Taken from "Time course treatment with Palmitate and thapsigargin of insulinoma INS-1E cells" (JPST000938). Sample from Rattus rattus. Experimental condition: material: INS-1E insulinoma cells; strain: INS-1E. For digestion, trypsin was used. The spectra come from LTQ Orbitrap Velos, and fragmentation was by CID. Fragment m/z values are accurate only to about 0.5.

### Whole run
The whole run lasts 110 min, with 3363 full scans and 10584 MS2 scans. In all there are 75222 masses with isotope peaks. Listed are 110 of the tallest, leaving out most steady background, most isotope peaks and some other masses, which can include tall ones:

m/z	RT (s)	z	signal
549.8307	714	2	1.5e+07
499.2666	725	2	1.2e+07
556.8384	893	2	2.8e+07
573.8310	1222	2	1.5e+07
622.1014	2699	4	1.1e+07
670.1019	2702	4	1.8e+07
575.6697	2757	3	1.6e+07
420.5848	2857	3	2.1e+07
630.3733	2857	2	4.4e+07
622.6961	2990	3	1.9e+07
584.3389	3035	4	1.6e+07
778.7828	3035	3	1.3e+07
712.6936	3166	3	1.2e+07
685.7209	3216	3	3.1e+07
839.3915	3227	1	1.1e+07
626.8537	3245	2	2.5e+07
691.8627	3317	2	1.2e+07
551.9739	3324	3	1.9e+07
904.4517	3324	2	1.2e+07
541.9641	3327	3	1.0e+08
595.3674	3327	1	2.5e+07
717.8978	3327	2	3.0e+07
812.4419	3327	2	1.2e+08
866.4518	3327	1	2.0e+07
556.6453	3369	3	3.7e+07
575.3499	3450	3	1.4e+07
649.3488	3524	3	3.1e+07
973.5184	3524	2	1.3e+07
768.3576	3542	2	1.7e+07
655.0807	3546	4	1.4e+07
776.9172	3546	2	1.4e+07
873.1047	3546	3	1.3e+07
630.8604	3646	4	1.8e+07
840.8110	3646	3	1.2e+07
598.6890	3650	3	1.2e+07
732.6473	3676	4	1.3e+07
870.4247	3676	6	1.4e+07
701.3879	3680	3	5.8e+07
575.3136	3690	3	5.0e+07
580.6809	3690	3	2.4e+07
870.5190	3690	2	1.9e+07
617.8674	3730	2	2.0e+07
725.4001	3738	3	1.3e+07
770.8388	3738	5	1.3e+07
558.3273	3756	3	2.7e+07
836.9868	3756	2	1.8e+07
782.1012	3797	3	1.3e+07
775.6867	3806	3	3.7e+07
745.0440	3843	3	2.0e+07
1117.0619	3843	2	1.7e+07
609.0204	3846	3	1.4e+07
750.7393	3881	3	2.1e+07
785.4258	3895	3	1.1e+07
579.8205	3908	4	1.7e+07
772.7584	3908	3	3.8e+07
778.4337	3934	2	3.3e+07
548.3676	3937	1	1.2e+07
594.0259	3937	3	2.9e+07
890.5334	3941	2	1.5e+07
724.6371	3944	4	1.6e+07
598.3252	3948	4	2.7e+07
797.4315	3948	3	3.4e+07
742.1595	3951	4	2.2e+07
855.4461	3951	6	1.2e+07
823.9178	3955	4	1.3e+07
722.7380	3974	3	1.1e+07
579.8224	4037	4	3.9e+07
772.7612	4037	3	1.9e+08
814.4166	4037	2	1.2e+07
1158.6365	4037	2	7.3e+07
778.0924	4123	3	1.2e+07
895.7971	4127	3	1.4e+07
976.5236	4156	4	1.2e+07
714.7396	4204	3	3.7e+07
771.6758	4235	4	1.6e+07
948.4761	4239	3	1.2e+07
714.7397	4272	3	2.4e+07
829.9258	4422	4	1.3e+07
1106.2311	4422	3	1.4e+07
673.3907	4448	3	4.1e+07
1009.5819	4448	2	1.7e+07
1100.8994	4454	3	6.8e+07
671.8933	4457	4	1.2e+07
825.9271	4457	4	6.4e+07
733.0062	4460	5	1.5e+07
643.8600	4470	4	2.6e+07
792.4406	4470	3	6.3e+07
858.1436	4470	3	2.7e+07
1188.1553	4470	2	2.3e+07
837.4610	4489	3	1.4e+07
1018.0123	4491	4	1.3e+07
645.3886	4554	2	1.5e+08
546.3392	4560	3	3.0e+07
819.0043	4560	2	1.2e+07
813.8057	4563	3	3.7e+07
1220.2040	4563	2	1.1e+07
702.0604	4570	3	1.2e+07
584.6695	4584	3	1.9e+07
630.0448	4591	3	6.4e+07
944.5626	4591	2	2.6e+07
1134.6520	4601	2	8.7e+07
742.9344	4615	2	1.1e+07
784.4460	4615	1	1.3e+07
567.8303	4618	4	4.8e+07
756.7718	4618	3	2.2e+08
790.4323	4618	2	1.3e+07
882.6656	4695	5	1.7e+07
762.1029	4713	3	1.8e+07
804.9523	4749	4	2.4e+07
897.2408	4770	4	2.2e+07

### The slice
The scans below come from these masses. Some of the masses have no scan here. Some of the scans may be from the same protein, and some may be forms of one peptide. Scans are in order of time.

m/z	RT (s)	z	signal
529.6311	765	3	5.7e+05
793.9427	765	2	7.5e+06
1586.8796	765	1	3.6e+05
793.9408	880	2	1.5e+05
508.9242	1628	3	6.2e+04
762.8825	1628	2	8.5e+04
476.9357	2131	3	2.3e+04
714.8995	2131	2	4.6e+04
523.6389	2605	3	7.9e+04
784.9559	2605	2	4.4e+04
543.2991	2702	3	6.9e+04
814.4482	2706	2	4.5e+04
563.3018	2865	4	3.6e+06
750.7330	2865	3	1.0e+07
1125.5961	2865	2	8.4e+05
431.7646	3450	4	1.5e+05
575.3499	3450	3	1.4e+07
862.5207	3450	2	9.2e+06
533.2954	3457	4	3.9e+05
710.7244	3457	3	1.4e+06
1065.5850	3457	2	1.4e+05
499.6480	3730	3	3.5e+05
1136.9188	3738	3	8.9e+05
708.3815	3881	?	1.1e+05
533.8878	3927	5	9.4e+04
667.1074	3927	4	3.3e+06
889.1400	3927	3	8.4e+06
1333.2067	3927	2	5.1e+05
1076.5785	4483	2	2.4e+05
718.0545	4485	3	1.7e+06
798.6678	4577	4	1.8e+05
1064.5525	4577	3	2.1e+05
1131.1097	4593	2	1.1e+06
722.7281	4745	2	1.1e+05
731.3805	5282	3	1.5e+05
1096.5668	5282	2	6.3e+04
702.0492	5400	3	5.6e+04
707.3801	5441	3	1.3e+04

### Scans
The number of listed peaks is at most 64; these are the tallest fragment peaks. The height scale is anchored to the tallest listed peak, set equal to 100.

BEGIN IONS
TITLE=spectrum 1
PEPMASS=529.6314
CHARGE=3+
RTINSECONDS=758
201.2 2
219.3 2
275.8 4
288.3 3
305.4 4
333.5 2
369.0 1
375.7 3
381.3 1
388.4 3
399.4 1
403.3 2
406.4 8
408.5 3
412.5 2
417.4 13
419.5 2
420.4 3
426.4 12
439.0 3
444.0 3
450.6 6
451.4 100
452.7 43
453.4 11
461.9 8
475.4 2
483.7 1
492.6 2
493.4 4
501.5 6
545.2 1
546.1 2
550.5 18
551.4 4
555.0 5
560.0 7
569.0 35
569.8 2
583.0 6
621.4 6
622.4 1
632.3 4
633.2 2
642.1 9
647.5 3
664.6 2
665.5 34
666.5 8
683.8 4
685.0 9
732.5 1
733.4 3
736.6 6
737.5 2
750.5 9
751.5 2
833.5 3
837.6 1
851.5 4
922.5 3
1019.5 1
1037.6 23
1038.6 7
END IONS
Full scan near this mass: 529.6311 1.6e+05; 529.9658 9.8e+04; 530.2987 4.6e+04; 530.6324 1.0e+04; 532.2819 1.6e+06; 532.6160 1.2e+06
Identified fragments:
451.4 → y1
550.5 → y2
275.8 → y2(2+)
665.5 → y3
736.6 → y4
837.6 → y5
419.5 → y5(2+)
406.4 → b1
493.4 → b2
621.4 → b3
750.5 → b4
851.5 → b5
426.4 → b5(2+)
922.5 → b6
461.9 → b6(2+)
1037.6 → b7
569.0 → b8(2+)
647.5 → y3-18
833.5 → b5-18
417.4 → b5-18(2+)
551.4 → y2 iso1
622.4 → b3 iso1
666.5 → y3 iso1
737.5 → y4 iso1
751.5 → b4 iso1
1038.6 → b7 iso1
Possible sequences: {"(+304.21)-TSQETADVK(+304.21)": "99%"}

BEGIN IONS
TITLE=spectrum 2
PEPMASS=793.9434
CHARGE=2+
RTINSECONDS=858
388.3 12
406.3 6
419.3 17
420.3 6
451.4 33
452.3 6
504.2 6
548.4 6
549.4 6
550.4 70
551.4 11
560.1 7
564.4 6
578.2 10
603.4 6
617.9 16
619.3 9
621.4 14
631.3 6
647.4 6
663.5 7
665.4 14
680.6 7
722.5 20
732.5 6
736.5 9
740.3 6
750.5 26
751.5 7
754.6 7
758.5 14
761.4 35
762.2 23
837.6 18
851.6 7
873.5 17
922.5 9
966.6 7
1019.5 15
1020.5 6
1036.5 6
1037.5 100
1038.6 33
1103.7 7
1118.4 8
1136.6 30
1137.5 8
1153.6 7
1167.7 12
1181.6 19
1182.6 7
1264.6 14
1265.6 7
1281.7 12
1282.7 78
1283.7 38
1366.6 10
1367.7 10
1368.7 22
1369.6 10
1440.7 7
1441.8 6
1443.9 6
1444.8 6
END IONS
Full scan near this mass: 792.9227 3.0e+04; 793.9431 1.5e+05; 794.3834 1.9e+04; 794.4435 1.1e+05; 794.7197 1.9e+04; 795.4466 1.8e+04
Same neutral mass as scan 1, at another charge, but 2 min later. The peaks in common include scan 1's b6, b7, y1, y2, y3, y4, y5 and y5(2+).
Identified fragments:
451.4 → y1
550.4 → y2
665.4 → y3
736.5 → y4
837.6 → y5
419.3 → y5(2+)
966.6 → y6
1181.6 → y8
406.3 → b1
621.4 → b3
750.5 → b4
851.6 → b5
922.5 → b6
1037.5 → b7
1136.6 → b8
647.4 → y3-18
603.4 → b3-18
732.5 → b4-18
1019.5 → b7-18
452.3 → y1 iso1
551.4 → y2 iso1
751.5 → b4 iso1
1038.6 → b7 iso1
1137.5 → b8 iso1
1182.6 → y8 iso1
Possible sequences: {"(+304.21)-TSQETADVK(+304.21)": "99%"}

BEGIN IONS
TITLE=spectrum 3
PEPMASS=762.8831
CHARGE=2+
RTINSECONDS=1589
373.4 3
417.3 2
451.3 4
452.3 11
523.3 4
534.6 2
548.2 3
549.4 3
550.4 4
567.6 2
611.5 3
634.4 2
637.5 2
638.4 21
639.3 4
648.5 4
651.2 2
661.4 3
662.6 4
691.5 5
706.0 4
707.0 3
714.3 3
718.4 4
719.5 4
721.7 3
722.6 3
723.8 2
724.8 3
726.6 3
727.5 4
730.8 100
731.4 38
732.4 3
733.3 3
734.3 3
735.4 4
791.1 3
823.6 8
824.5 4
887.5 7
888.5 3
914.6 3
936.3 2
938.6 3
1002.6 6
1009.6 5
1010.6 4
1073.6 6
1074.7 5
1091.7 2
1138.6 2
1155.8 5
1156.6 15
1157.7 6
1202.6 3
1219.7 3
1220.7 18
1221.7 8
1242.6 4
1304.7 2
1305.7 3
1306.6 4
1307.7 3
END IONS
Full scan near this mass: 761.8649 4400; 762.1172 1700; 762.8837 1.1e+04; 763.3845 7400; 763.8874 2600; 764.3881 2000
Identified fragments:
451.3 → y1
611.5 → y2
887.5 → y4
1002.6 → y5
1073.6 → y6
452.3 → b1
523.3 → b2
638.4 → b3
914.6 → b5
639.3 → b3 iso1
888.5 → y4 iso1
Possible sequences: {"(+304.21)-FADM(+15.99)EC(+57.02)K(+304.21)": "90%"}

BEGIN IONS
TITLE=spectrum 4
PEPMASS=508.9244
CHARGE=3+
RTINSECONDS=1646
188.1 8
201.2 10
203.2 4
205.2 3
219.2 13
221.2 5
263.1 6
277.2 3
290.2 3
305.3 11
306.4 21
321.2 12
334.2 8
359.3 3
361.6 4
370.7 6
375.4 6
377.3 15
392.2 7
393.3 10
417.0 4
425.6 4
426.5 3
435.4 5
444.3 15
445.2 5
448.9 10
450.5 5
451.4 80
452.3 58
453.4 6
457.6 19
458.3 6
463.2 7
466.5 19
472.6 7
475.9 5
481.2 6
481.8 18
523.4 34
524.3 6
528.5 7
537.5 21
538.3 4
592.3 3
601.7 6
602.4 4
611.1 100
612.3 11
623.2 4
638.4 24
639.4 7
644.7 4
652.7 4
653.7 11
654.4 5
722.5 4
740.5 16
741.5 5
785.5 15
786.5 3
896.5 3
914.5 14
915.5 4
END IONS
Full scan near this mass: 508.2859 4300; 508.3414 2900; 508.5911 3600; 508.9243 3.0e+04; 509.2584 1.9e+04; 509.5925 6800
The same neutral mass as scan 3, at another charge. The peaks in common include scan 3's b2, b3, b5 and y1.
Identified fragments:
451.4 → y1
306.4 → y2(2+)
740.5 → y3
444.3 → y4(2+)
537.5 → y6(2+)
523.4 → b2
638.4 → b3
785.5 → b4
393.3 → b4(2+)
914.5 → b5
457.6 → b5(2+)
722.5 → y3-18
448.9 → b5-18(2+)
524.3 → b2 iso1
639.4 → b3 iso1
741.5 → y3 iso1
786.5 → b4 iso1
915.5 → b5 iso1
Possible sequences: {"(+304.21)-FADM(+15.99)EC(+57.02)K(+304.21)": "99%"}

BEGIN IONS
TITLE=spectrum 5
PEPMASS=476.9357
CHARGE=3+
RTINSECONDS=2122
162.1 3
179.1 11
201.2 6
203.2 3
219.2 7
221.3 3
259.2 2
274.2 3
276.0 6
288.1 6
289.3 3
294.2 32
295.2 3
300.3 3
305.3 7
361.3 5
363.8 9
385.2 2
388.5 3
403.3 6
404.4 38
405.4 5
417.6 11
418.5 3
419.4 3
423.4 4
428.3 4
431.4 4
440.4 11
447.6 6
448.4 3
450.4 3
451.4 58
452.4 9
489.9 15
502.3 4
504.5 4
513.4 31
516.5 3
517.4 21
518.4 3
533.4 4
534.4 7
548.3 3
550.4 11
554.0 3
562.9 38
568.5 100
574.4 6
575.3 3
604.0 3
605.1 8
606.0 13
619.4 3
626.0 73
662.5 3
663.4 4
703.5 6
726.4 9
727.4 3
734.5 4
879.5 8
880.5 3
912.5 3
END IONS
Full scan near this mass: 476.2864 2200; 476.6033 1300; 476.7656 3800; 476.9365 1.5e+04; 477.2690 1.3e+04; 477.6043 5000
Identified fragments:
179.1 → y1
294.2 → y2
726.4 → y3
363.8 → y3(2+)
428.3 → y4(2+)
912.5 → y5
513.4 → y6(2+)
404.4 → b1
517.4 → b2
574.4 → b3
703.5 → b4
568.5 → b5(2+)
626.0 → b6(2+)
405.4 → b1 iso1
518.4 → b2 iso1
575.3 → b3 iso1
727.4 → y3 iso1
Possible sequences: {"(+304.21)-VLGEK(+304.21)DC(+57.02)": "99%"}

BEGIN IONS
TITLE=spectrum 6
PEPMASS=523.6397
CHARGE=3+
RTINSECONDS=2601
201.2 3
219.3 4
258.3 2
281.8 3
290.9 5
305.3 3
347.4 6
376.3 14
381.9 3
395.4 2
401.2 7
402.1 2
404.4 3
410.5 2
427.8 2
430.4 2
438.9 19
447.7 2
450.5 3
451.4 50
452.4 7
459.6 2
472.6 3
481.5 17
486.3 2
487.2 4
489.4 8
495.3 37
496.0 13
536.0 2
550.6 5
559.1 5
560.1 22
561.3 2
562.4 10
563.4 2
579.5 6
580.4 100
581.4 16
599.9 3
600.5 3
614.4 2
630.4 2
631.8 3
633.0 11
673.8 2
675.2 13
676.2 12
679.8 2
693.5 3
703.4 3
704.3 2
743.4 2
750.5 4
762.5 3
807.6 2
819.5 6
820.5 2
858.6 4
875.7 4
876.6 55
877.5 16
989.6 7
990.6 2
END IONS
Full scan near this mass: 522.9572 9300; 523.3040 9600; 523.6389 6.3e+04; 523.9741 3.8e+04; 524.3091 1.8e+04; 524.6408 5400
Identified fragments:
451.4 → y1
580.4 → y2
693.5 → y3
347.4 → y3(2+)
750.5 → y4
807.6 → y5
404.4 → y5(2+)
447.7 → y6(2+)
376.3 → b1
489.4 → b2
762.5 → b5
381.9 → b5(2+)
819.5 → b6
876.6 → b7
989.6 → b8
495.3 → b8(2+)
560.1 → b9(2+)
562.4 → y2-18
438.9 → b7(2+) or y6-18(2+)
452.4 → y1 iso1
563.4 → y2-18 iso1
581.4 → y2 iso1
820.5 → b6 iso1
877.5 → b7 iso1
990.6 → b8 iso1
Possible sequences: {"(+304.21)-ALADSGGIEK(+304.21)": "99%"}

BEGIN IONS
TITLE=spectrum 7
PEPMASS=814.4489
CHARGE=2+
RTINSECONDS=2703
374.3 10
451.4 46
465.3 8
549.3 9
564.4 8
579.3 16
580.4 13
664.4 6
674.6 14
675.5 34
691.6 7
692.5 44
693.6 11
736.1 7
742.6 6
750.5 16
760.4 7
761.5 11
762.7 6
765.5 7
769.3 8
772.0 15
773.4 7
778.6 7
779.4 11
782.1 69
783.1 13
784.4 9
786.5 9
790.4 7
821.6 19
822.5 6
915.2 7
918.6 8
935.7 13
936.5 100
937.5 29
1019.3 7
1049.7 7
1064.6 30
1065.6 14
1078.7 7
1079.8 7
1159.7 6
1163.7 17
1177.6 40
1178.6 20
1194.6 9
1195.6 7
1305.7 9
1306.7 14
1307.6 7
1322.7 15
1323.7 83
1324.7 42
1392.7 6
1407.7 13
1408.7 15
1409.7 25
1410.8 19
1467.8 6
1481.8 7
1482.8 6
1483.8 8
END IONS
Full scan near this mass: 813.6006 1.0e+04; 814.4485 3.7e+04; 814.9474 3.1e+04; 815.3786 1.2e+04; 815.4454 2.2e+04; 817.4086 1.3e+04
Identified fragments:
451.4 → y1
564.4 → y2
692.5 → y3
936.5 → y5
1049.7 → y6
1163.7 → y7
465.3 → b1
579.3 → b2
821.6 → b4
1064.6 → b6
1177.6 → b7
790.4 → y4-17
918.6 → y5-18
1159.7 → b7-18
664.4 → a3
675.5 → y3-17 or b3-17
693.6 → y3 iso1
822.5 → b4 iso1
937.5 → y5 iso1
1065.6 → b6 iso1
1178.6 → b7 iso1
Possible sequences: {"(+304.21)-C(+57.02)NLEDQIK(+304.21)": "99%"}

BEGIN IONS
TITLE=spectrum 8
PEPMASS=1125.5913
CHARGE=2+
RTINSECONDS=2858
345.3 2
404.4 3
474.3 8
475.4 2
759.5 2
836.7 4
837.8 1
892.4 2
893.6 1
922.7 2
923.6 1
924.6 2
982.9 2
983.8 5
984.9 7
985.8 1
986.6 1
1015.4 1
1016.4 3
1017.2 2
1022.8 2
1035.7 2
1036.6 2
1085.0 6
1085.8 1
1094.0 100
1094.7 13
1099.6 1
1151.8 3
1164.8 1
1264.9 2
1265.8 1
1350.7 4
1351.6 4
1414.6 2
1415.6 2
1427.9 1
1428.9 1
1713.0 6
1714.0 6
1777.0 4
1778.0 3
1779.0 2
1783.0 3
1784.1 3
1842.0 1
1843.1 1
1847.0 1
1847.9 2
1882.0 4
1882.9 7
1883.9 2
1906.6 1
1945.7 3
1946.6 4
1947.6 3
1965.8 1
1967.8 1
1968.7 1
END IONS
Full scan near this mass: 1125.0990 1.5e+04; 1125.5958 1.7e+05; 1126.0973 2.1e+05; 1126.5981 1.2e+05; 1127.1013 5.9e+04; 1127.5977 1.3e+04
Identified fragments:
345.3 → y3
474.3 → y4
404.4 → b1
836.7 → b2
1022.8 → b4
1151.8 → b5
1264.9 → b6
1427.9 → b7
1777.0 → b10
475.4 → y4 iso1
837.8 → b2 iso1
1265.8 → b6 iso1
1428.9 → b7 iso1
1778.0 → b10 iso1
Possible sequences: {"(+304.21)-VK(+304.21)GEEIYSM(+15.99)DEGIR": "90%"}

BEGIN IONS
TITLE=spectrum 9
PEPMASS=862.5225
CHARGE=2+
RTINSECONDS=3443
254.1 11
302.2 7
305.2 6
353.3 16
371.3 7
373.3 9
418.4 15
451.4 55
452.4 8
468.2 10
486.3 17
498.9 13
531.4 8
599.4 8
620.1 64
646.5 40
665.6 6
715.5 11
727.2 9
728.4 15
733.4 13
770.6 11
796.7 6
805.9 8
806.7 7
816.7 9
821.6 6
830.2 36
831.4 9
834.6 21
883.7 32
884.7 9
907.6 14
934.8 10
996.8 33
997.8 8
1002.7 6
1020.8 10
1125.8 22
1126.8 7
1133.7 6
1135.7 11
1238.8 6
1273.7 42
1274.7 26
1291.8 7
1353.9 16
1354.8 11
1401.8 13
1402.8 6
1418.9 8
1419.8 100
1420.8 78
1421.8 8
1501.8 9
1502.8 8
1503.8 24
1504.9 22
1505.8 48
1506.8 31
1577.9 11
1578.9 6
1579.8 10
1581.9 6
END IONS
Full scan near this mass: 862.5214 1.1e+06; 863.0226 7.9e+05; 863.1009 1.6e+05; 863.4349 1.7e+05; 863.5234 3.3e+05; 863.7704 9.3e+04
Identified fragments:
451.4 → y1
883.7 → y2
996.8 → y3
1125.8 → y4
1238.8 → y5
620.1 → y5(2+)
1353.9 → y6
727.2 → y7(2+)
770.6 → y8(2+)
371.3 → b4
486.3 → b5
599.4 → b6
728.4 → b7
1273.7 → b9
254.1 → b3-18
353.3 → b4-18
468.2 → b5-18
452.4 → y1 iso1
884.7 → y2 iso1
997.8 → y3 iso1
1126.8 → y4 iso1
1274.7 → b9 iso1
1354.8 → y6 iso1
Possible sequences: {"(+42.01)-AASVDLELK(+304.21)K(+304.21)": "99%"}

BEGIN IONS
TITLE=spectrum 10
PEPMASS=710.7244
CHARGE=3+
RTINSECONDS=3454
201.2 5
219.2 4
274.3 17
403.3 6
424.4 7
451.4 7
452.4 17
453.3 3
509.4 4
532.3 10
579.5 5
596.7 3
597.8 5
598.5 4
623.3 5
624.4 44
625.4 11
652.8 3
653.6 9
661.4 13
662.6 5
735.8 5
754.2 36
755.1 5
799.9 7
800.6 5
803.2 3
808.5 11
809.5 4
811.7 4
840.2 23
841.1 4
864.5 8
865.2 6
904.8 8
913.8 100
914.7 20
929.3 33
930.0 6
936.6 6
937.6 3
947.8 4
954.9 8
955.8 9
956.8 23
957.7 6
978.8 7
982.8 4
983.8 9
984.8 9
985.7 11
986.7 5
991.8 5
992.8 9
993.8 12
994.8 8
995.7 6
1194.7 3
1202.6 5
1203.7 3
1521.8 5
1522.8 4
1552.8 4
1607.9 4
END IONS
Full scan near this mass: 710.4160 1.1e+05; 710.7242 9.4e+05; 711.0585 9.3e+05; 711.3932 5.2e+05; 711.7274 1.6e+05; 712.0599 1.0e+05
Identified fragments:
274.3 → y2
403.3 → y3
532.3 → y4
661.4 → y5
1194.7 → y7
597.8 → y7(2+)
754.2 → y10(2+)
811.7 → y11(2+)
840.2 → y12(2+)
452.4 → b1
509.4 → b2
624.4 → b3
808.5 → b5
936.6 → b6
735.8 → b8(2+)
864.5 → b10(2+)
929.3 → b11(2+)
978.8 → b12(2+)
424.4 → a1
453.3 → b1 iso1
625.4 → b3 iso1
662.6 → y5 iso1
809.5 → b5 iso1
937.6 → b6 iso1
Possible sequences: {"(+304.21)-FGDAIQTK(+304.21)EEEVR": "99%"}

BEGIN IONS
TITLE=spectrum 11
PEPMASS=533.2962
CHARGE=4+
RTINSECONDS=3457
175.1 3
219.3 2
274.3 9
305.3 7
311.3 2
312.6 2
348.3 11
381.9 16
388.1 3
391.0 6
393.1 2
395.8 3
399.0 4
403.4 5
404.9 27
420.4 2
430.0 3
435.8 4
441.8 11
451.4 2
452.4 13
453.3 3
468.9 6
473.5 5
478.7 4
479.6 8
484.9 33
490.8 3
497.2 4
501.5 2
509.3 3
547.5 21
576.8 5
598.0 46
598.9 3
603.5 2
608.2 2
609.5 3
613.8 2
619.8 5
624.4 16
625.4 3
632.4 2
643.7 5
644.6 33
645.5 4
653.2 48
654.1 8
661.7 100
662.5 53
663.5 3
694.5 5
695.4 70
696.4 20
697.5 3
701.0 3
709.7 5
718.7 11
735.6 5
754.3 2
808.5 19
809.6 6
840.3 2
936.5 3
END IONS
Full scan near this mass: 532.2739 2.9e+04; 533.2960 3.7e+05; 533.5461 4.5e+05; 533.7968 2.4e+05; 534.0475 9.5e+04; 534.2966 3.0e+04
Same neutral mass as scan 10, in a different charge state and at about the same time. The peaks in common include that scan's b2, b3, b5, b6, b8(2+), y2, y3 and y7(2+).
Identified fragments:
175.1 → y1
274.3 → y2
403.4 → y3
547.5 → y6(2+)
598.0 → y7(2+)
661.7 → y8(2+)
441.8 → y8(3+)
718.7 → y9(2+)
452.4 → b1
509.3 → b2
624.4 → b3
695.4 → b4
348.3 → b4(2+)
808.5 → b5
404.9 → b5(2+)
936.5 → b6
468.9 → b6(2+)
735.6 → b8(2+)
453.3 → b1 iso1
625.4 → b3 iso1
696.4 → b4 iso1
809.6 → b5 iso1
Possible sequences: {"(+304.21)-FGDAIQTK(+304.21)EEEVR": "99%"}

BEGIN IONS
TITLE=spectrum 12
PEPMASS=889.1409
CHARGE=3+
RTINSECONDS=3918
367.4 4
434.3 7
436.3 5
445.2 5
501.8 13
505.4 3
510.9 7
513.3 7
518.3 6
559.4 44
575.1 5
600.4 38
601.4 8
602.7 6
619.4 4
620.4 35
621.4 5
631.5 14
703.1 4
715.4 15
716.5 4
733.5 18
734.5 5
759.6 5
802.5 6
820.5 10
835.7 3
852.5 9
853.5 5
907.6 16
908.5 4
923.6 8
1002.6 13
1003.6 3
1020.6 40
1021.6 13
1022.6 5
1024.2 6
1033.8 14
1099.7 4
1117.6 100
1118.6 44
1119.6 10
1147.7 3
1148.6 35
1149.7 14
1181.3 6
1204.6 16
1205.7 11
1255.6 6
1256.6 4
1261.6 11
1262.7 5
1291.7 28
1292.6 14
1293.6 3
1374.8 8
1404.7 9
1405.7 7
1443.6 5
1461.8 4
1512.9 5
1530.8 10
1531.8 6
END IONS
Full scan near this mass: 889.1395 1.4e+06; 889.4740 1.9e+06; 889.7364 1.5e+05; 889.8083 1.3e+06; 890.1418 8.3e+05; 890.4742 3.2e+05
Identified fragments:
513.3 → y4
600.4 → y5
715.4 → y6
852.5 → y7
1117.6 → y10
559.4 → y10(2+)
1204.6 → y11
1291.7 → y12
1404.7 → y13
703.1 → y13(2+)
759.6 → y14(2+)
434.3 → b1
505.4 → b2
620.4 → b3
733.5 → b4
820.5 → b5
1148.6 → b8
1261.6 → b9
631.5 → b9(2+)
1374.8 → b10
1461.8 → b11
1033.8 → b17(2+)
1099.7 → y10-18
802.5 → b5-18
1002.6 → b7-18
1530.8 → b12-18
907.6 → b6 or b15(2+)
1020.6 → y9 or b7
601.4 → y5 iso1
621.4 → b3 iso1
716.5 → y6 iso1
734.5 → b4 iso1
853.5 → y7 iso1
1003.6 → b7-18 iso1
1118.6 → y10 iso1
1149.7 → b8 iso1
1205.7 → y11 iso1
1262.7 → b9 iso1
1292.6 → y12 iso1
1405.7 → y13 iso1
Possible sequences: {"(+304.21)-EADISSIQILSSPPAHDSPQLR": "99%"}

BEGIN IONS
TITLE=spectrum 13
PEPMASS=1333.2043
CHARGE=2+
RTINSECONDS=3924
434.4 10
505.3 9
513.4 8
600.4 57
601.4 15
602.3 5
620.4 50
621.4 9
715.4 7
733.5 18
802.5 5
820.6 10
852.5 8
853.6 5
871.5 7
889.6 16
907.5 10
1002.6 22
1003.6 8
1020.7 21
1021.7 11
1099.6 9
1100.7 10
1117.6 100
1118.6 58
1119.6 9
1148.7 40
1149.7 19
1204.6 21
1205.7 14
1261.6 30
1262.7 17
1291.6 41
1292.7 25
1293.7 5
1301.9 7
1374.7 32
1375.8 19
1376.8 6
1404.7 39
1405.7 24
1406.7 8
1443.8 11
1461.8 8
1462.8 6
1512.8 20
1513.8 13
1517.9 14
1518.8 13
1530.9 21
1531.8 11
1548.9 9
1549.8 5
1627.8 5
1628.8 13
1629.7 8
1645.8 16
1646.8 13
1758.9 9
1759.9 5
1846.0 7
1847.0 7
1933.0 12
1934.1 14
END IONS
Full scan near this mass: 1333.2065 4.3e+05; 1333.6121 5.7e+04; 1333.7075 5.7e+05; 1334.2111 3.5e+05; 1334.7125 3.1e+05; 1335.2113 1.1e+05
The same neutral mass as scan 12, at another charge and at about the same time. The peaks in common include scan 12's b11, y4, y5, y7, y10, y11, y12 and y13.
Identified fragments:
513.4 → y4
600.4 → y5
852.5 → y7
1117.6 → y10
1204.6 → y11
1291.6 → y12
1404.7 → y13
1517.9 → y14
1758.9 → y16
1846.0 → y17
1933.0 → y18
434.4 → b1
505.3 → b2
620.4 → b3
733.5 → b4
820.6 → b5
907.5 → b6
1148.7 → b8
1261.6 → b9
1374.7 → b10
1461.8 → b11
1548.9 → b12
1099.6 → y10-18
1100.7 → y10-17
802.5 → b5-18
889.6 → b6-18
1002.6 → b7-18
1443.8 → b11-18
1530.9 → b12-18
1020.7 → y9 or b7
1628.8 → y15-17 or b13-17
1645.8 → y15 or b13
601.4 → y5 iso1
621.4 → b3 iso1
853.6 → y7 iso1
1003.6 → b7-18 iso1
1118.6 → y10 iso1
1149.7 → b8 iso1
1205.7 → y11 iso1
1262.7 → b9 iso1
1292.7 → y12 iso1
1375.8 → b10 iso1
1405.7 → y13 iso1
1462.8 → b11 iso1
1518.8 → y14 iso1
1549.8 → b12 iso1
1759.9 → y16 iso1
1847.0 → y17 iso1
Possible sequences: {"(+304.21)-EADISSIQILSSPPAHDSPQLR": "99%"}

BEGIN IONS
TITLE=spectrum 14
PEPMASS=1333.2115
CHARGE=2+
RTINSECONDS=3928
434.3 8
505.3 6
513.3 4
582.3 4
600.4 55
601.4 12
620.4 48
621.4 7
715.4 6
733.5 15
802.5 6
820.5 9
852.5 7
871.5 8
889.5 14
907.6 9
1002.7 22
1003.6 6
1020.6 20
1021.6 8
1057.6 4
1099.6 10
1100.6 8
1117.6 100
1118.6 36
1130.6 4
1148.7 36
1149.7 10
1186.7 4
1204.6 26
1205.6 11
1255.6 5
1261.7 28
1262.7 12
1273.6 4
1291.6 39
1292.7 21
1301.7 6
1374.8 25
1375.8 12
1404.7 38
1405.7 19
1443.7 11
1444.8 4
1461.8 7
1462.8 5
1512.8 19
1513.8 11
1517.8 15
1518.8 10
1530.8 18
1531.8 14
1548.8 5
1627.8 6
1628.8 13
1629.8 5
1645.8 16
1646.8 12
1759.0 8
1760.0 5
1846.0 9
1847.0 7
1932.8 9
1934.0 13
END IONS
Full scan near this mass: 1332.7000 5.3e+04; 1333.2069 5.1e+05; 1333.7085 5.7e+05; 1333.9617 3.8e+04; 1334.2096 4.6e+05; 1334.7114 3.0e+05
The same neutral mass as scan 12, in a different charge state and at about the same time. Recurring here: scan 12's b11, y4, y5, y7, y10, y11, y12 and y13.
Identified fragments:
513.3 → y4
600.4 → y5
852.5 → y7
1117.6 → y10
1204.6 → y11
1291.6 → y12
1404.7 → y13
1517.8 → y14
1645.8 → y15
1759.0 → y16
1846.0 → y17
434.3 → b1
505.3 → b2
620.4 → b3
733.5 → b4
820.5 → b5
907.6 → b6
1148.7 → b8
1261.7 → b9
1374.8 → b10
1461.8 → b11
1548.8 → b12
582.3 → y5-18
1099.6 → y10-18
1186.7 → y11-18
1273.6 → y12-18
802.5 → b5-18
889.5 → b6-18
1002.7 → b7-18
1130.6 → b8-18
1530.8 → b12-18
1934.0 → b16-17
1020.6 → y9 or b7
1628.8 → b13-17 or y15-17
601.4 → y5 iso1
621.4 → b3 iso1
1118.6 → y10 iso1
1149.7 → b8 iso1
1205.6 → y11 iso1
1262.7 → b9 iso1
1292.7 → y12 iso1
1375.8 → b10 iso1
1405.7 → y13 iso1
1462.8 → b11 iso1
1518.8 → y14 iso1
1646.8 → y15 iso1
1760.0 → y16 iso1
1847.0 → y17 iso1
Possible sequences: {"(+304.21)-EADISSIQILSSPPAHDSPQLR": "99%"}

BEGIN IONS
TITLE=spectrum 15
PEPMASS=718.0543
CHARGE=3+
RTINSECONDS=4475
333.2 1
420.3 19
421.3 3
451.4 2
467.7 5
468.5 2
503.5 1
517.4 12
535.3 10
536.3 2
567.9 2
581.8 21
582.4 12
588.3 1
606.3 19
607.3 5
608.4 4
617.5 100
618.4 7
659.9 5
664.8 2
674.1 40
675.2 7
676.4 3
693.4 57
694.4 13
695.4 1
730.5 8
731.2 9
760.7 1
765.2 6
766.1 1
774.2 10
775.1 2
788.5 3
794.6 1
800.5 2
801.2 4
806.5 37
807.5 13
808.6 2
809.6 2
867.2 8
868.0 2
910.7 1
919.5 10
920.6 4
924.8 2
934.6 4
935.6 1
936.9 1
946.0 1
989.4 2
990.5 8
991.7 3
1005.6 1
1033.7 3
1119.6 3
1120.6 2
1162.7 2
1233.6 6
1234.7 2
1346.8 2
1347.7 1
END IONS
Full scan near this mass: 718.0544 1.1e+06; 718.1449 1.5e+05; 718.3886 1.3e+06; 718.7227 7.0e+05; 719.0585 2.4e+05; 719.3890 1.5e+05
Identified fragments:
535.3 → y5
606.3 → y6
693.4 → y7
806.5 → y8
919.5 → y9
990.5 → y10
1119.6 → y11
934.6 → b6
1033.7 → b7
517.4 → b7(2+)
1162.7 → b8
581.8 → b8(2+)
1233.6 → b9
617.5 → b9(2+)
1346.8 → b10
674.1 → b10(2+)
774.2 → b12(2+)
788.5 → y8-18
800.5 → b13-18(2+)
420.3 → y4 or b1
867.2 → y17(2+) or b14(2+)
536.3 → y5 iso1
607.3 → y6 iso1
694.4 → y7 iso1
807.5 → y8 iso1
920.6 → y9 iso1
935.6 → b6 iso1
991.7 → y10 iso1
1120.6 → y11 iso1
1234.7 → b9 iso1
1347.7 → b10 iso1
Possible sequences: {"(+304.21)-DRVTSAVEALLSADSASR": "99%"}

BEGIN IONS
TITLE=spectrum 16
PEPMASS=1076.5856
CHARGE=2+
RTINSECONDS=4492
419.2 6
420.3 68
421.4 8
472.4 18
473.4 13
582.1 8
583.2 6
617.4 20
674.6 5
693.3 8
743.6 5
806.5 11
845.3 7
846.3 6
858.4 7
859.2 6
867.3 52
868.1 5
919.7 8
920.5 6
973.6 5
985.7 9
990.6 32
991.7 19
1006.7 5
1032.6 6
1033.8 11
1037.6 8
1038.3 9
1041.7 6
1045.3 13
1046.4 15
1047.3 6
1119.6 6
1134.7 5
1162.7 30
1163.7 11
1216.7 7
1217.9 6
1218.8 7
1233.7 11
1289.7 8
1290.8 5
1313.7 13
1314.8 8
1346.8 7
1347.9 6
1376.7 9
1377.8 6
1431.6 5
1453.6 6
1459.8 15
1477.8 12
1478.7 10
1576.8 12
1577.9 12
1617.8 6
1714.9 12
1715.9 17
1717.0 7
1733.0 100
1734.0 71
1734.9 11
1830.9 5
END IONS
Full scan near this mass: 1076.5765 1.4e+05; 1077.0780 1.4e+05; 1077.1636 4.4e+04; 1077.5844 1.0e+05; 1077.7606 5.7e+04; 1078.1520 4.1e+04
Same neutral mass as scan 15, in a different charge state and at about the same time. The peaks in common include that scan's b9, b9(2+), b10, y7, y8, y9, y10 and y11.
Identified fragments:
693.3 → y7
806.5 → y8
919.7 → y9
990.6 → y10
1119.6 → y11
1218.8 → y12
1289.7 → y13
1376.7 → y14
1477.8 → y15
1576.8 → y16
1733.0 → y17
1033.8 → b7
1162.7 → b8
1233.7 → b9
617.4 → b9(2+)
1346.8 → b10
1459.8 → b11
973.6 → y10-17
1216.7 → b9-17
1134.7 → a8
420.3 → y4 or b1
867.3 → y17(2+) or b14(2+)
1714.9 → b14-18 or y17-18
1715.9 → b14-17 or y17-17
991.7 → y10 iso1
1163.7 → b8 iso1
1217.9 → b9-17 iso1
1290.8 → y13 iso1
1347.9 → b10 iso1
1377.8 → y14 iso1
1478.7 → y15 iso1
1577.9 → y16 iso1
1734.0 → y17 iso1
Possible sequences: {"(+304.21)-DRVTSAVEALLSADSASR": "90%"}

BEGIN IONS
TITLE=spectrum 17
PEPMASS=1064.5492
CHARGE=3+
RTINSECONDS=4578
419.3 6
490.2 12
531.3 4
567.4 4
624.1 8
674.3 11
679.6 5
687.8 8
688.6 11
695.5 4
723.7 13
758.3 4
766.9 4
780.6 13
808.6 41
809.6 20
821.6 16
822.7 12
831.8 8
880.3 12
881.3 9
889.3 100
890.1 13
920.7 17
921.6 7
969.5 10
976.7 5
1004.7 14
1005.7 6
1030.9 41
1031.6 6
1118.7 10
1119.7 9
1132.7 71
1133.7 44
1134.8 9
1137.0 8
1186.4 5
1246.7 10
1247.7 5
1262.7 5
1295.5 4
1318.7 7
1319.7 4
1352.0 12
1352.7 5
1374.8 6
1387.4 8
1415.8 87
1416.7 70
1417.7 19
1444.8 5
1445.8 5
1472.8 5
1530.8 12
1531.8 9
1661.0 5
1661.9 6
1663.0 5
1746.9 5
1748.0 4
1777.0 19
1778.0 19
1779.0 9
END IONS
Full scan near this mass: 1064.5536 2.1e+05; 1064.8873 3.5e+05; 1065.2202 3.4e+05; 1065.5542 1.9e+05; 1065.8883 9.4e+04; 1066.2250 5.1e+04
Identified fragments:
419.3 → y3
490.2 → y4
674.3 → y6
821.6 → y7
920.7 → y8
1132.7 → y10
1318.7 → y12
1415.8 → y13
1530.8 → y14
1746.9 → y16
695.5 → b3
808.6 → b4
1004.7 → b6
1118.7 → b7
1246.7 → b8
624.1 → b8(2+)
1374.8 → b9
687.8 → b9(2+)
723.7 → b10(2+)
766.9 → b11(2+)
1661.9 → b12
831.8 → b12(2+)
1777.0 → b13
889.3 → b13(2+)
1030.9 → b16(2+)
1137.0 → b18(2+)
1186.4 → b19(2+)
1295.5 → b21(2+)
1352.0 → b22(2+)
1387.4 → b23(2+)
531.3 → b2-17
880.3 → b13-18(2+)
780.6 → a4
976.7 → a6
809.6 → b4 iso1
921.6 → y8 iso1
1005.7 → b6 iso1
1119.7 → b7 iso1
1133.7 → y10 iso1
1247.7 → b8 iso1
1319.7 → y12 iso1
1416.7 → y13 iso1
1531.8 → y14 iso1
1663.0 → b12 iso1
1748.0 → y16 iso1
1778.0 → b13 iso1
Possible sequences: {"(+304.21)-SRFLPVNQQASEDPGEPDVFAIAPFR": "99%"}

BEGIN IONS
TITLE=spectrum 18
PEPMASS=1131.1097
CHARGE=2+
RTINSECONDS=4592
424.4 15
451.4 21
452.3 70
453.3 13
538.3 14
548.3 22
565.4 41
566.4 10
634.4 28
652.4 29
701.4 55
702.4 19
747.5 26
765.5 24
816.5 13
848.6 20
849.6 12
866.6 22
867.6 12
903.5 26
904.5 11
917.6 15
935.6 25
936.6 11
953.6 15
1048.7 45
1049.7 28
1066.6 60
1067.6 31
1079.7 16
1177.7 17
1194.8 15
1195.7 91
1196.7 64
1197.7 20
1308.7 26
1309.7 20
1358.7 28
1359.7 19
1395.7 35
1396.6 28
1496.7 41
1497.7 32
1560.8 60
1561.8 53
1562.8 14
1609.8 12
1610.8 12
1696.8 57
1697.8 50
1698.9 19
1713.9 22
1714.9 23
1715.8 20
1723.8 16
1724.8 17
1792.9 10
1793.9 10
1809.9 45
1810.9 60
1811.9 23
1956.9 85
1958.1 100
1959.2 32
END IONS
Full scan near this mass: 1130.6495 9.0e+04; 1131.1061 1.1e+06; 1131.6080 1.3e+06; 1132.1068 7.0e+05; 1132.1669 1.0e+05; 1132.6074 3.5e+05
Identified fragments:
451.4 → y1
538.3 → y2
701.4 → y3
816.5 → y4
903.5 → y5
1308.7 → y8
1395.7 → y9
1496.7 → y10
1609.8 → y11
1696.8 → y12
1809.9 → y13
452.3 → b1
565.4 → b2
652.4 → b3
765.5 → b4
866.6 → b5
953.6 → b6
1358.7 → b9
1560.8 → b11
1723.8 → b12
1810.9 → b13
548.3 → b2-17
634.4 → b3-18
747.5 → b4-18
848.6 → b5-18
935.6 → b6-18
1048.7 → b7-18
1177.7 → b8-18
424.4 → a1
1066.6 → y6 or b7
1195.7 → y7 or b8
1792.9 → b13-18 or y13-17
453.3 → b1 iso1
566.4 → b2 iso1
702.4 → y3 iso1
849.6 → b5-18 iso1
867.6 → b5 iso1
904.5 → y5 iso1
936.6 → b6-18 iso1
1049.7 → b7-18 iso1
1309.7 → y8 iso1
1359.7 → b9 iso1
1396.6 → y9 iso1
1497.7 → y10 iso1
1561.8 → b11 iso1
1610.8 → y11 iso1
1697.8 → y12 iso1
1724.8 → b12 iso1
1811.9 → b13 iso1
Possible sequences: {"(+304.21)-FISLTSLEYSDYSK(+304.21)": "99%"}

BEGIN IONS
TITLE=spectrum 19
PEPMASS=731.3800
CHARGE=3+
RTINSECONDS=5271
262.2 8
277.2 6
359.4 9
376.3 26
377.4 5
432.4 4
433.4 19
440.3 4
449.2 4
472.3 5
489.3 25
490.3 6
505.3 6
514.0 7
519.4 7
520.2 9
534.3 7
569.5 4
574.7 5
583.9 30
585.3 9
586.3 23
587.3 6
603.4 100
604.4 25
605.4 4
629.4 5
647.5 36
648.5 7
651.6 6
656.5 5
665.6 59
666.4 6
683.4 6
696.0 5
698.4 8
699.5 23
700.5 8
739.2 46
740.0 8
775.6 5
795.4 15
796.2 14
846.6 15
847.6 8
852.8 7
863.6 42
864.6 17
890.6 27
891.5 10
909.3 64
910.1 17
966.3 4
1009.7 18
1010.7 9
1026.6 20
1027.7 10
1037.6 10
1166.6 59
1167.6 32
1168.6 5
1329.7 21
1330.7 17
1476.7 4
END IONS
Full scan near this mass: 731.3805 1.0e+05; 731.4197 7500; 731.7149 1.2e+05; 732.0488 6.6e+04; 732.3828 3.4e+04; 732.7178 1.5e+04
Identified fragments:
262.2 → y2
376.3 → y3
489.3 → y4
603.4 → y5
863.6 → y7
432.4 → y7(2+)
1026.6 → y8
514.0 → y8(2+)
433.4 → b1
534.3 → b2
647.5 → b3
775.6 → b5
890.6 → b6
1037.6 → b7
1166.6 → b8
583.9 → b8(2+)
1329.7 → b9
665.6 → b9(2+)
1476.7 → b10
739.2 → b10(2+)
795.4 → b11(2+)
909.3 → b13(2+)
966.3 → b14(2+)
1009.7 → b15(2+)
472.3 → y4-17
586.3 → y5-17
698.4 → y6-18
699.5 → y6-17
846.6 → y7-17
569.5 → y9-18(2+)
629.4 → b3-18
656.5 → b9-18(2+)
377.4 → y3 iso1
490.3 → y4 iso1
587.3 → y5-17 iso1
604.4 → y5 iso1
648.5 → b3 iso1
847.6 → y7-17 iso1
864.6 → y7 iso1
891.5 → b6 iso1
1027.7 → y8 iso1
1167.6 → b8 iso1
1330.7 → b9 iso1
Possible sequences: {"(+304.21)-QTIAGDFEYFLNLNSR": "99%"}

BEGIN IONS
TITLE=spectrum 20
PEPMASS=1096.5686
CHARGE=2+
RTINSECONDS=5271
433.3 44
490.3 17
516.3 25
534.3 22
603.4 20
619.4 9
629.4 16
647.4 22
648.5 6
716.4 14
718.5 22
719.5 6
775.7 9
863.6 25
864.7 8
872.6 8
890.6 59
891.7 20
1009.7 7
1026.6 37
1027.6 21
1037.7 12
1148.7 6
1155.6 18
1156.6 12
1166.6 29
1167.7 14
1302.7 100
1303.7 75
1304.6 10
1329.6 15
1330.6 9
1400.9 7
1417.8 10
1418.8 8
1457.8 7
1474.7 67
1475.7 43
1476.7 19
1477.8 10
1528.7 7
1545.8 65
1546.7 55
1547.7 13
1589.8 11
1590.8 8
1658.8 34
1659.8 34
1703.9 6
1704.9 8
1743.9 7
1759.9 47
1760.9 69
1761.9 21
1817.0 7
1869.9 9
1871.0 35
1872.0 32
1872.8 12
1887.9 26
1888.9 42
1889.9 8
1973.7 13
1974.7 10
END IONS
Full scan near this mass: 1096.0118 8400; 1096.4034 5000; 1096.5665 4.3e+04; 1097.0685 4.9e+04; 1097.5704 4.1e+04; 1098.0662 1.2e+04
The same neutral mass as scan 19, in a different charge state and at about the same time. Shared peaks include scan 19's b3, b6, b7, b8, b9, y5, y7 and y8.
Identified fragments:
603.4 → y5
716.4 → y6
863.6 → y7
1026.6 → y8
1155.6 → y9
1302.7 → y10
1417.8 → y11
1474.7 → y12
1545.8 → y13
1658.8 → y14
1759.9 → y15
433.3 → b1
534.3 → b2
647.4 → b3
718.5 → b4
890.6 → b6
1037.7 → b7
1166.6 → b8
1329.6 → b9
1589.8 → b11
1703.9 → b12
1817.0 → b13
1400.9 → y11-17
1457.8 → y12-17
1528.7 → y13-17
516.3 → b2-18
629.4 → b3-18
872.6 → b6-18
1148.7 → b8-18
619.4 → a3
648.5 → b3 iso1
719.5 → b4 iso1
864.7 → y7 iso1
891.7 → b6 iso1
1027.6 → y8 iso1
1156.6 → y9 iso1
1167.7 → b8 iso1
1303.7 → y10 iso1
1330.6 → b9 iso1
1418.8 → y11 iso1
1475.7 → y12 iso1
1546.7 → y13 iso1
1590.8 → b11 iso1
1659.8 → y14 iso1
1704.9 → b12 iso1
Possible sequences: {"(+304.21)-QTIAGDFEYFLNLNSR": "99%"}

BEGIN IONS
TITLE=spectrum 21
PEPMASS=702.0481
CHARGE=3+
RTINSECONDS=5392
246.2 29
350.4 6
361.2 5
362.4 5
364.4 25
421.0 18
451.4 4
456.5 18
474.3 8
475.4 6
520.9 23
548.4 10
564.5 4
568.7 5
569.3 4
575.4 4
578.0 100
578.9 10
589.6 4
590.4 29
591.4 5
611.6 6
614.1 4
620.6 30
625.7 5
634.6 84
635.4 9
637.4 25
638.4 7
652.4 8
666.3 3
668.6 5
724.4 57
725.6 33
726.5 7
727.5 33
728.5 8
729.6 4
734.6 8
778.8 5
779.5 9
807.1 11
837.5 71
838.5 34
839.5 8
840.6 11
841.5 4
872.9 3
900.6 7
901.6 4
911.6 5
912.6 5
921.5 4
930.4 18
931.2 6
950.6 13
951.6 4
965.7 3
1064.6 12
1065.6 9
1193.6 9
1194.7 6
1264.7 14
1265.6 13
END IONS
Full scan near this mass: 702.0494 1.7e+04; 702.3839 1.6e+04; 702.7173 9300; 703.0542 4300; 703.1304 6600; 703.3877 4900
Identified fragments:
246.2 → y2
361.2 → y3
474.3 → y4
637.4 → y5
724.4 → y6
837.5 → y7
950.6 → y8
1064.6 → y9
1193.6 → y10
1264.7 → y11
362.4 → b1
590.4 → b3
727.5 → b4
364.4 → b4(2+)
840.6 → b5
421.0 → b5(2+)
911.6 → b6
456.5 → b6(2+)
520.9 → b7(2+)
578.0 → b8(2+)
634.6 → b9(2+)
734.6 → b11(2+)
930.4 → b14(2+)
965.7 → b15(2+)
807.1 → b12-18(2+) or y14-17(2+)
591.4 → b3 iso1
638.4 → y5 iso1
725.6 → y6 iso1
728.5 → b4 iso1
838.5 → y7 iso1
841.5 → b5 iso1
951.6 → y8 iso1
1065.6 → y9 iso1
1194.7 → y10 iso1
1265.6 → y11 iso1
Possible sequences: {"(+304.21)-GLDHIAENILSYLDAR": "99%"}

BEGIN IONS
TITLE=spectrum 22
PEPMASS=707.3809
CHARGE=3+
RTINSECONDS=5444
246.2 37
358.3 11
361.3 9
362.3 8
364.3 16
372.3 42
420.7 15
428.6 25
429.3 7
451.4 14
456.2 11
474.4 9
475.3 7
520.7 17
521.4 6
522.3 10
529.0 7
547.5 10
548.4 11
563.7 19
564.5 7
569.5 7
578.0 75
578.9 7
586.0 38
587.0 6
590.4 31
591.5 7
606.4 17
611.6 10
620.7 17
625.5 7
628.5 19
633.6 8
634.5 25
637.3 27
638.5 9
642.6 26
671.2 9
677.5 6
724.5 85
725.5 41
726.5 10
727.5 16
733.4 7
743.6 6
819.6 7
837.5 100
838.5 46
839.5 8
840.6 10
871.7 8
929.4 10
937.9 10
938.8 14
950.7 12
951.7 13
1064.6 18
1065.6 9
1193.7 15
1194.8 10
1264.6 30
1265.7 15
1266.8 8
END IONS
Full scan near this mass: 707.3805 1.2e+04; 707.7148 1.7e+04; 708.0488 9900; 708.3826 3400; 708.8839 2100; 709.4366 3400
Against scan 21, the neutral mass is about 16.00 Da heavier. Shared peaks include scan 21's y4, y5, y6, y7, y8, y9, y10 and y11. Moved by the same mass, divided by the ion's charge: scan 21's b4 to 743.6, b4(2+) to 372.3, b7(2+) to 529.0, b8(2+) to 586.0, b9(2+) to 642.6.
Identified fragments:
246.2 → y2
361.3 → y3
474.4 → y4
637.3 → y5
724.5 → y6
837.5 → y7
950.7 → y8
1064.6 → y9
1193.7 → y10
1264.6 → y11
590.4 → b3
743.6 → b4
372.3 → b4(2+)
529.0 → b7(2+)
586.0 → b8(2+)
642.6 → b9(2+)
937.9 → b14(2+)
733.4 → b11-18(2+)
591.5 → b3 iso1
638.5 → y5 iso1
725.5 → y6 iso1
838.5 → y7 iso1
1065.6 → y9 iso1
1194.8 → y10 iso1
1265.7 → y11 iso1
Possible sequences: {"(+304.21)-GLDH(+15.99)IAENILSYLDAR": "70%"}

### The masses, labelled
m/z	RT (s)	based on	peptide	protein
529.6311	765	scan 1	(+304.21)-TSQETADVK(+304.21)	Nup93
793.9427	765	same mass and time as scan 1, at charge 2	(+304.21)-TSQETADVK(+304.21)	Nup93
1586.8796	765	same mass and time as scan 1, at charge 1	(+304.21)-TSQETADVK(+304.21)	Nup93
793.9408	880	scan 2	(+304.21)-TSQETADVK(+304.21)	Nup93
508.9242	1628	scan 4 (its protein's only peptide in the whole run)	(+304.21)-FADM(+15.99)EC(+57.02)K(+304.21)	Xab2 (rests on one peptide)
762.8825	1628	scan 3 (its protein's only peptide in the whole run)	(+304.21)-FADM(+15.99)EC(+57.02)K(+304.21)	Xab2 (rests on one peptide)
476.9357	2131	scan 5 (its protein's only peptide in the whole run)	(+304.21)-VLGEK(+304.21)DC(+57.02)	Snx12 (rests on one peptide)
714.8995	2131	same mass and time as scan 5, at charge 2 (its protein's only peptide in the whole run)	(+304.21)-VLGEK(+304.21)DC(+57.02)	Snx12 (rests on one peptide)
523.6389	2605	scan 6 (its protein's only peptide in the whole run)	(+304.21)-ALADSGGIEK(+304.21)	Pkp4 (rests on one peptide)
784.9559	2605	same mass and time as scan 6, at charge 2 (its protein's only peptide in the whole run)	(+304.21)-ALADSGGIEK(+304.21)	Pkp4 (rests on one peptide)
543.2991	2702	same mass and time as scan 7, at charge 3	(+304.21)-C(+57.02)NLEDQIK(+304.21)	Mia3
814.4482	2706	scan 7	(+304.21)-C(+57.02)NLEDQIK(+304.21)	Mia3
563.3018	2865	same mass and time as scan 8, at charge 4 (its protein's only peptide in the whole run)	(+304.21)-VK(+304.21)GEEIYSM(+15.99)DEGIR	Ipo9 (rests on one peptide)
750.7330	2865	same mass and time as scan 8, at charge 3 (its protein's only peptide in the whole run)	(+304.21)-VK(+304.21)GEEIYSM(+15.99)DEGIR	Ipo9 (rests on one peptide)
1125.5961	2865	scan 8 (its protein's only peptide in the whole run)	(+304.21)-VK(+304.21)GEEIYSM(+15.99)DEGIR	Ipo9 (rests on one peptide)
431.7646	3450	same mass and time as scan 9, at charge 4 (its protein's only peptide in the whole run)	(+42.01)-AASVDLELK(+304.21)K(+304.21)	Pfdn1 (rests on one peptide)
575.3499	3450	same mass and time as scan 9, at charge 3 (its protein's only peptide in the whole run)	(+42.01)-AASVDLELK(+304.21)K(+304.21)	Pfdn1 (rests on one peptide)
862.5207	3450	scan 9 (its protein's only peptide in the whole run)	(+42.01)-AASVDLELK(+304.21)K(+304.21)	Pfdn1 (rests on one peptide)
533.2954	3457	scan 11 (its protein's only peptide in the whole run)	(+304.21)-FGDAIQTK(+304.21)EEEVR	Golgb1 (rests on one peptide)
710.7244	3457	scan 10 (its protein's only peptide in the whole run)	(+304.21)-FGDAIQTK(+304.21)EEEVR	Golgb1 (rests on one peptide)
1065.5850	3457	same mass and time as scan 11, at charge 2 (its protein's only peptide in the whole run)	(+304.21)-FGDAIQTK(+304.21)EEEVR	Golgb1 (rests on one peptide)
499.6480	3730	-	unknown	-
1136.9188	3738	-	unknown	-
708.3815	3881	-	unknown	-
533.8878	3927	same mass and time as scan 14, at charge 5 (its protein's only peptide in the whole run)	(+304.21)-EADISSIQILSSPPAHDSPQLR	Ppp6r1 (rests on one peptide)
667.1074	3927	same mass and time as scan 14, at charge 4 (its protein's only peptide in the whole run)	(+304.21)-EADISSIQILSSPPAHDSPQLR	Ppp6r1 (rests on one peptide)
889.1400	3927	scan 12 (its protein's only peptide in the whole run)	(+304.21)-EADISSIQILSSPPAHDSPQLR	Ppp6r1 (rests on one peptide)
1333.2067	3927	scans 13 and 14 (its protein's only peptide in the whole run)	(+304.21)-EADISSIQILSSPPAHDSPQLR	Ppp6r1 (rests on one peptide)
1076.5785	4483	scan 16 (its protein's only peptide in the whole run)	(+304.21)-DRVTSAVEALLSADSASR	Usp5 (rests on one peptide)
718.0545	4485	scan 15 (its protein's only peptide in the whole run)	(+304.21)-DRVTSAVEALLSADSASR	Usp5 (rests on one peptide)
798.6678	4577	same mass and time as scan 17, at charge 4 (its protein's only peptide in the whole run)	(+304.21)-SRFLPVNQQASEDPGEPDVFAIAPFR	RCG55996 (A6IAZ6) (rests on one peptide)
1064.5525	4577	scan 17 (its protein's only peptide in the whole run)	(+304.21)-SRFLPVNQQASEDPGEPDVFAIAPFR	RCG55996 (A6IAZ6) (rests on one peptide)
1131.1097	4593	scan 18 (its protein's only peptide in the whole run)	(+304.21)-FISLTSLEYSDYSK(+304.21)	Eif2b1 (rests on one peptide)
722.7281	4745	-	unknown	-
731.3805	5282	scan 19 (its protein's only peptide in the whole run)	(+304.21)-QTIAGDFEYFLNLNSR	Cul3 (rests on one peptide)
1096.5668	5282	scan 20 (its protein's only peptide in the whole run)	(+304.21)-QTIAGDFEYFLNLNSR	Cul3 (rests on one peptide)
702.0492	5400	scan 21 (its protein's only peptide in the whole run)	(+304.21)-GLDHIAENILSYLDAR	Btrc (rests on one peptide)
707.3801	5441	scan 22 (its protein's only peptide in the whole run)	(+304.21)-GLDH(+15.99)IAENILSYLDAR (uncertain)	Btrc, if the peptide is right (rests on one peptide)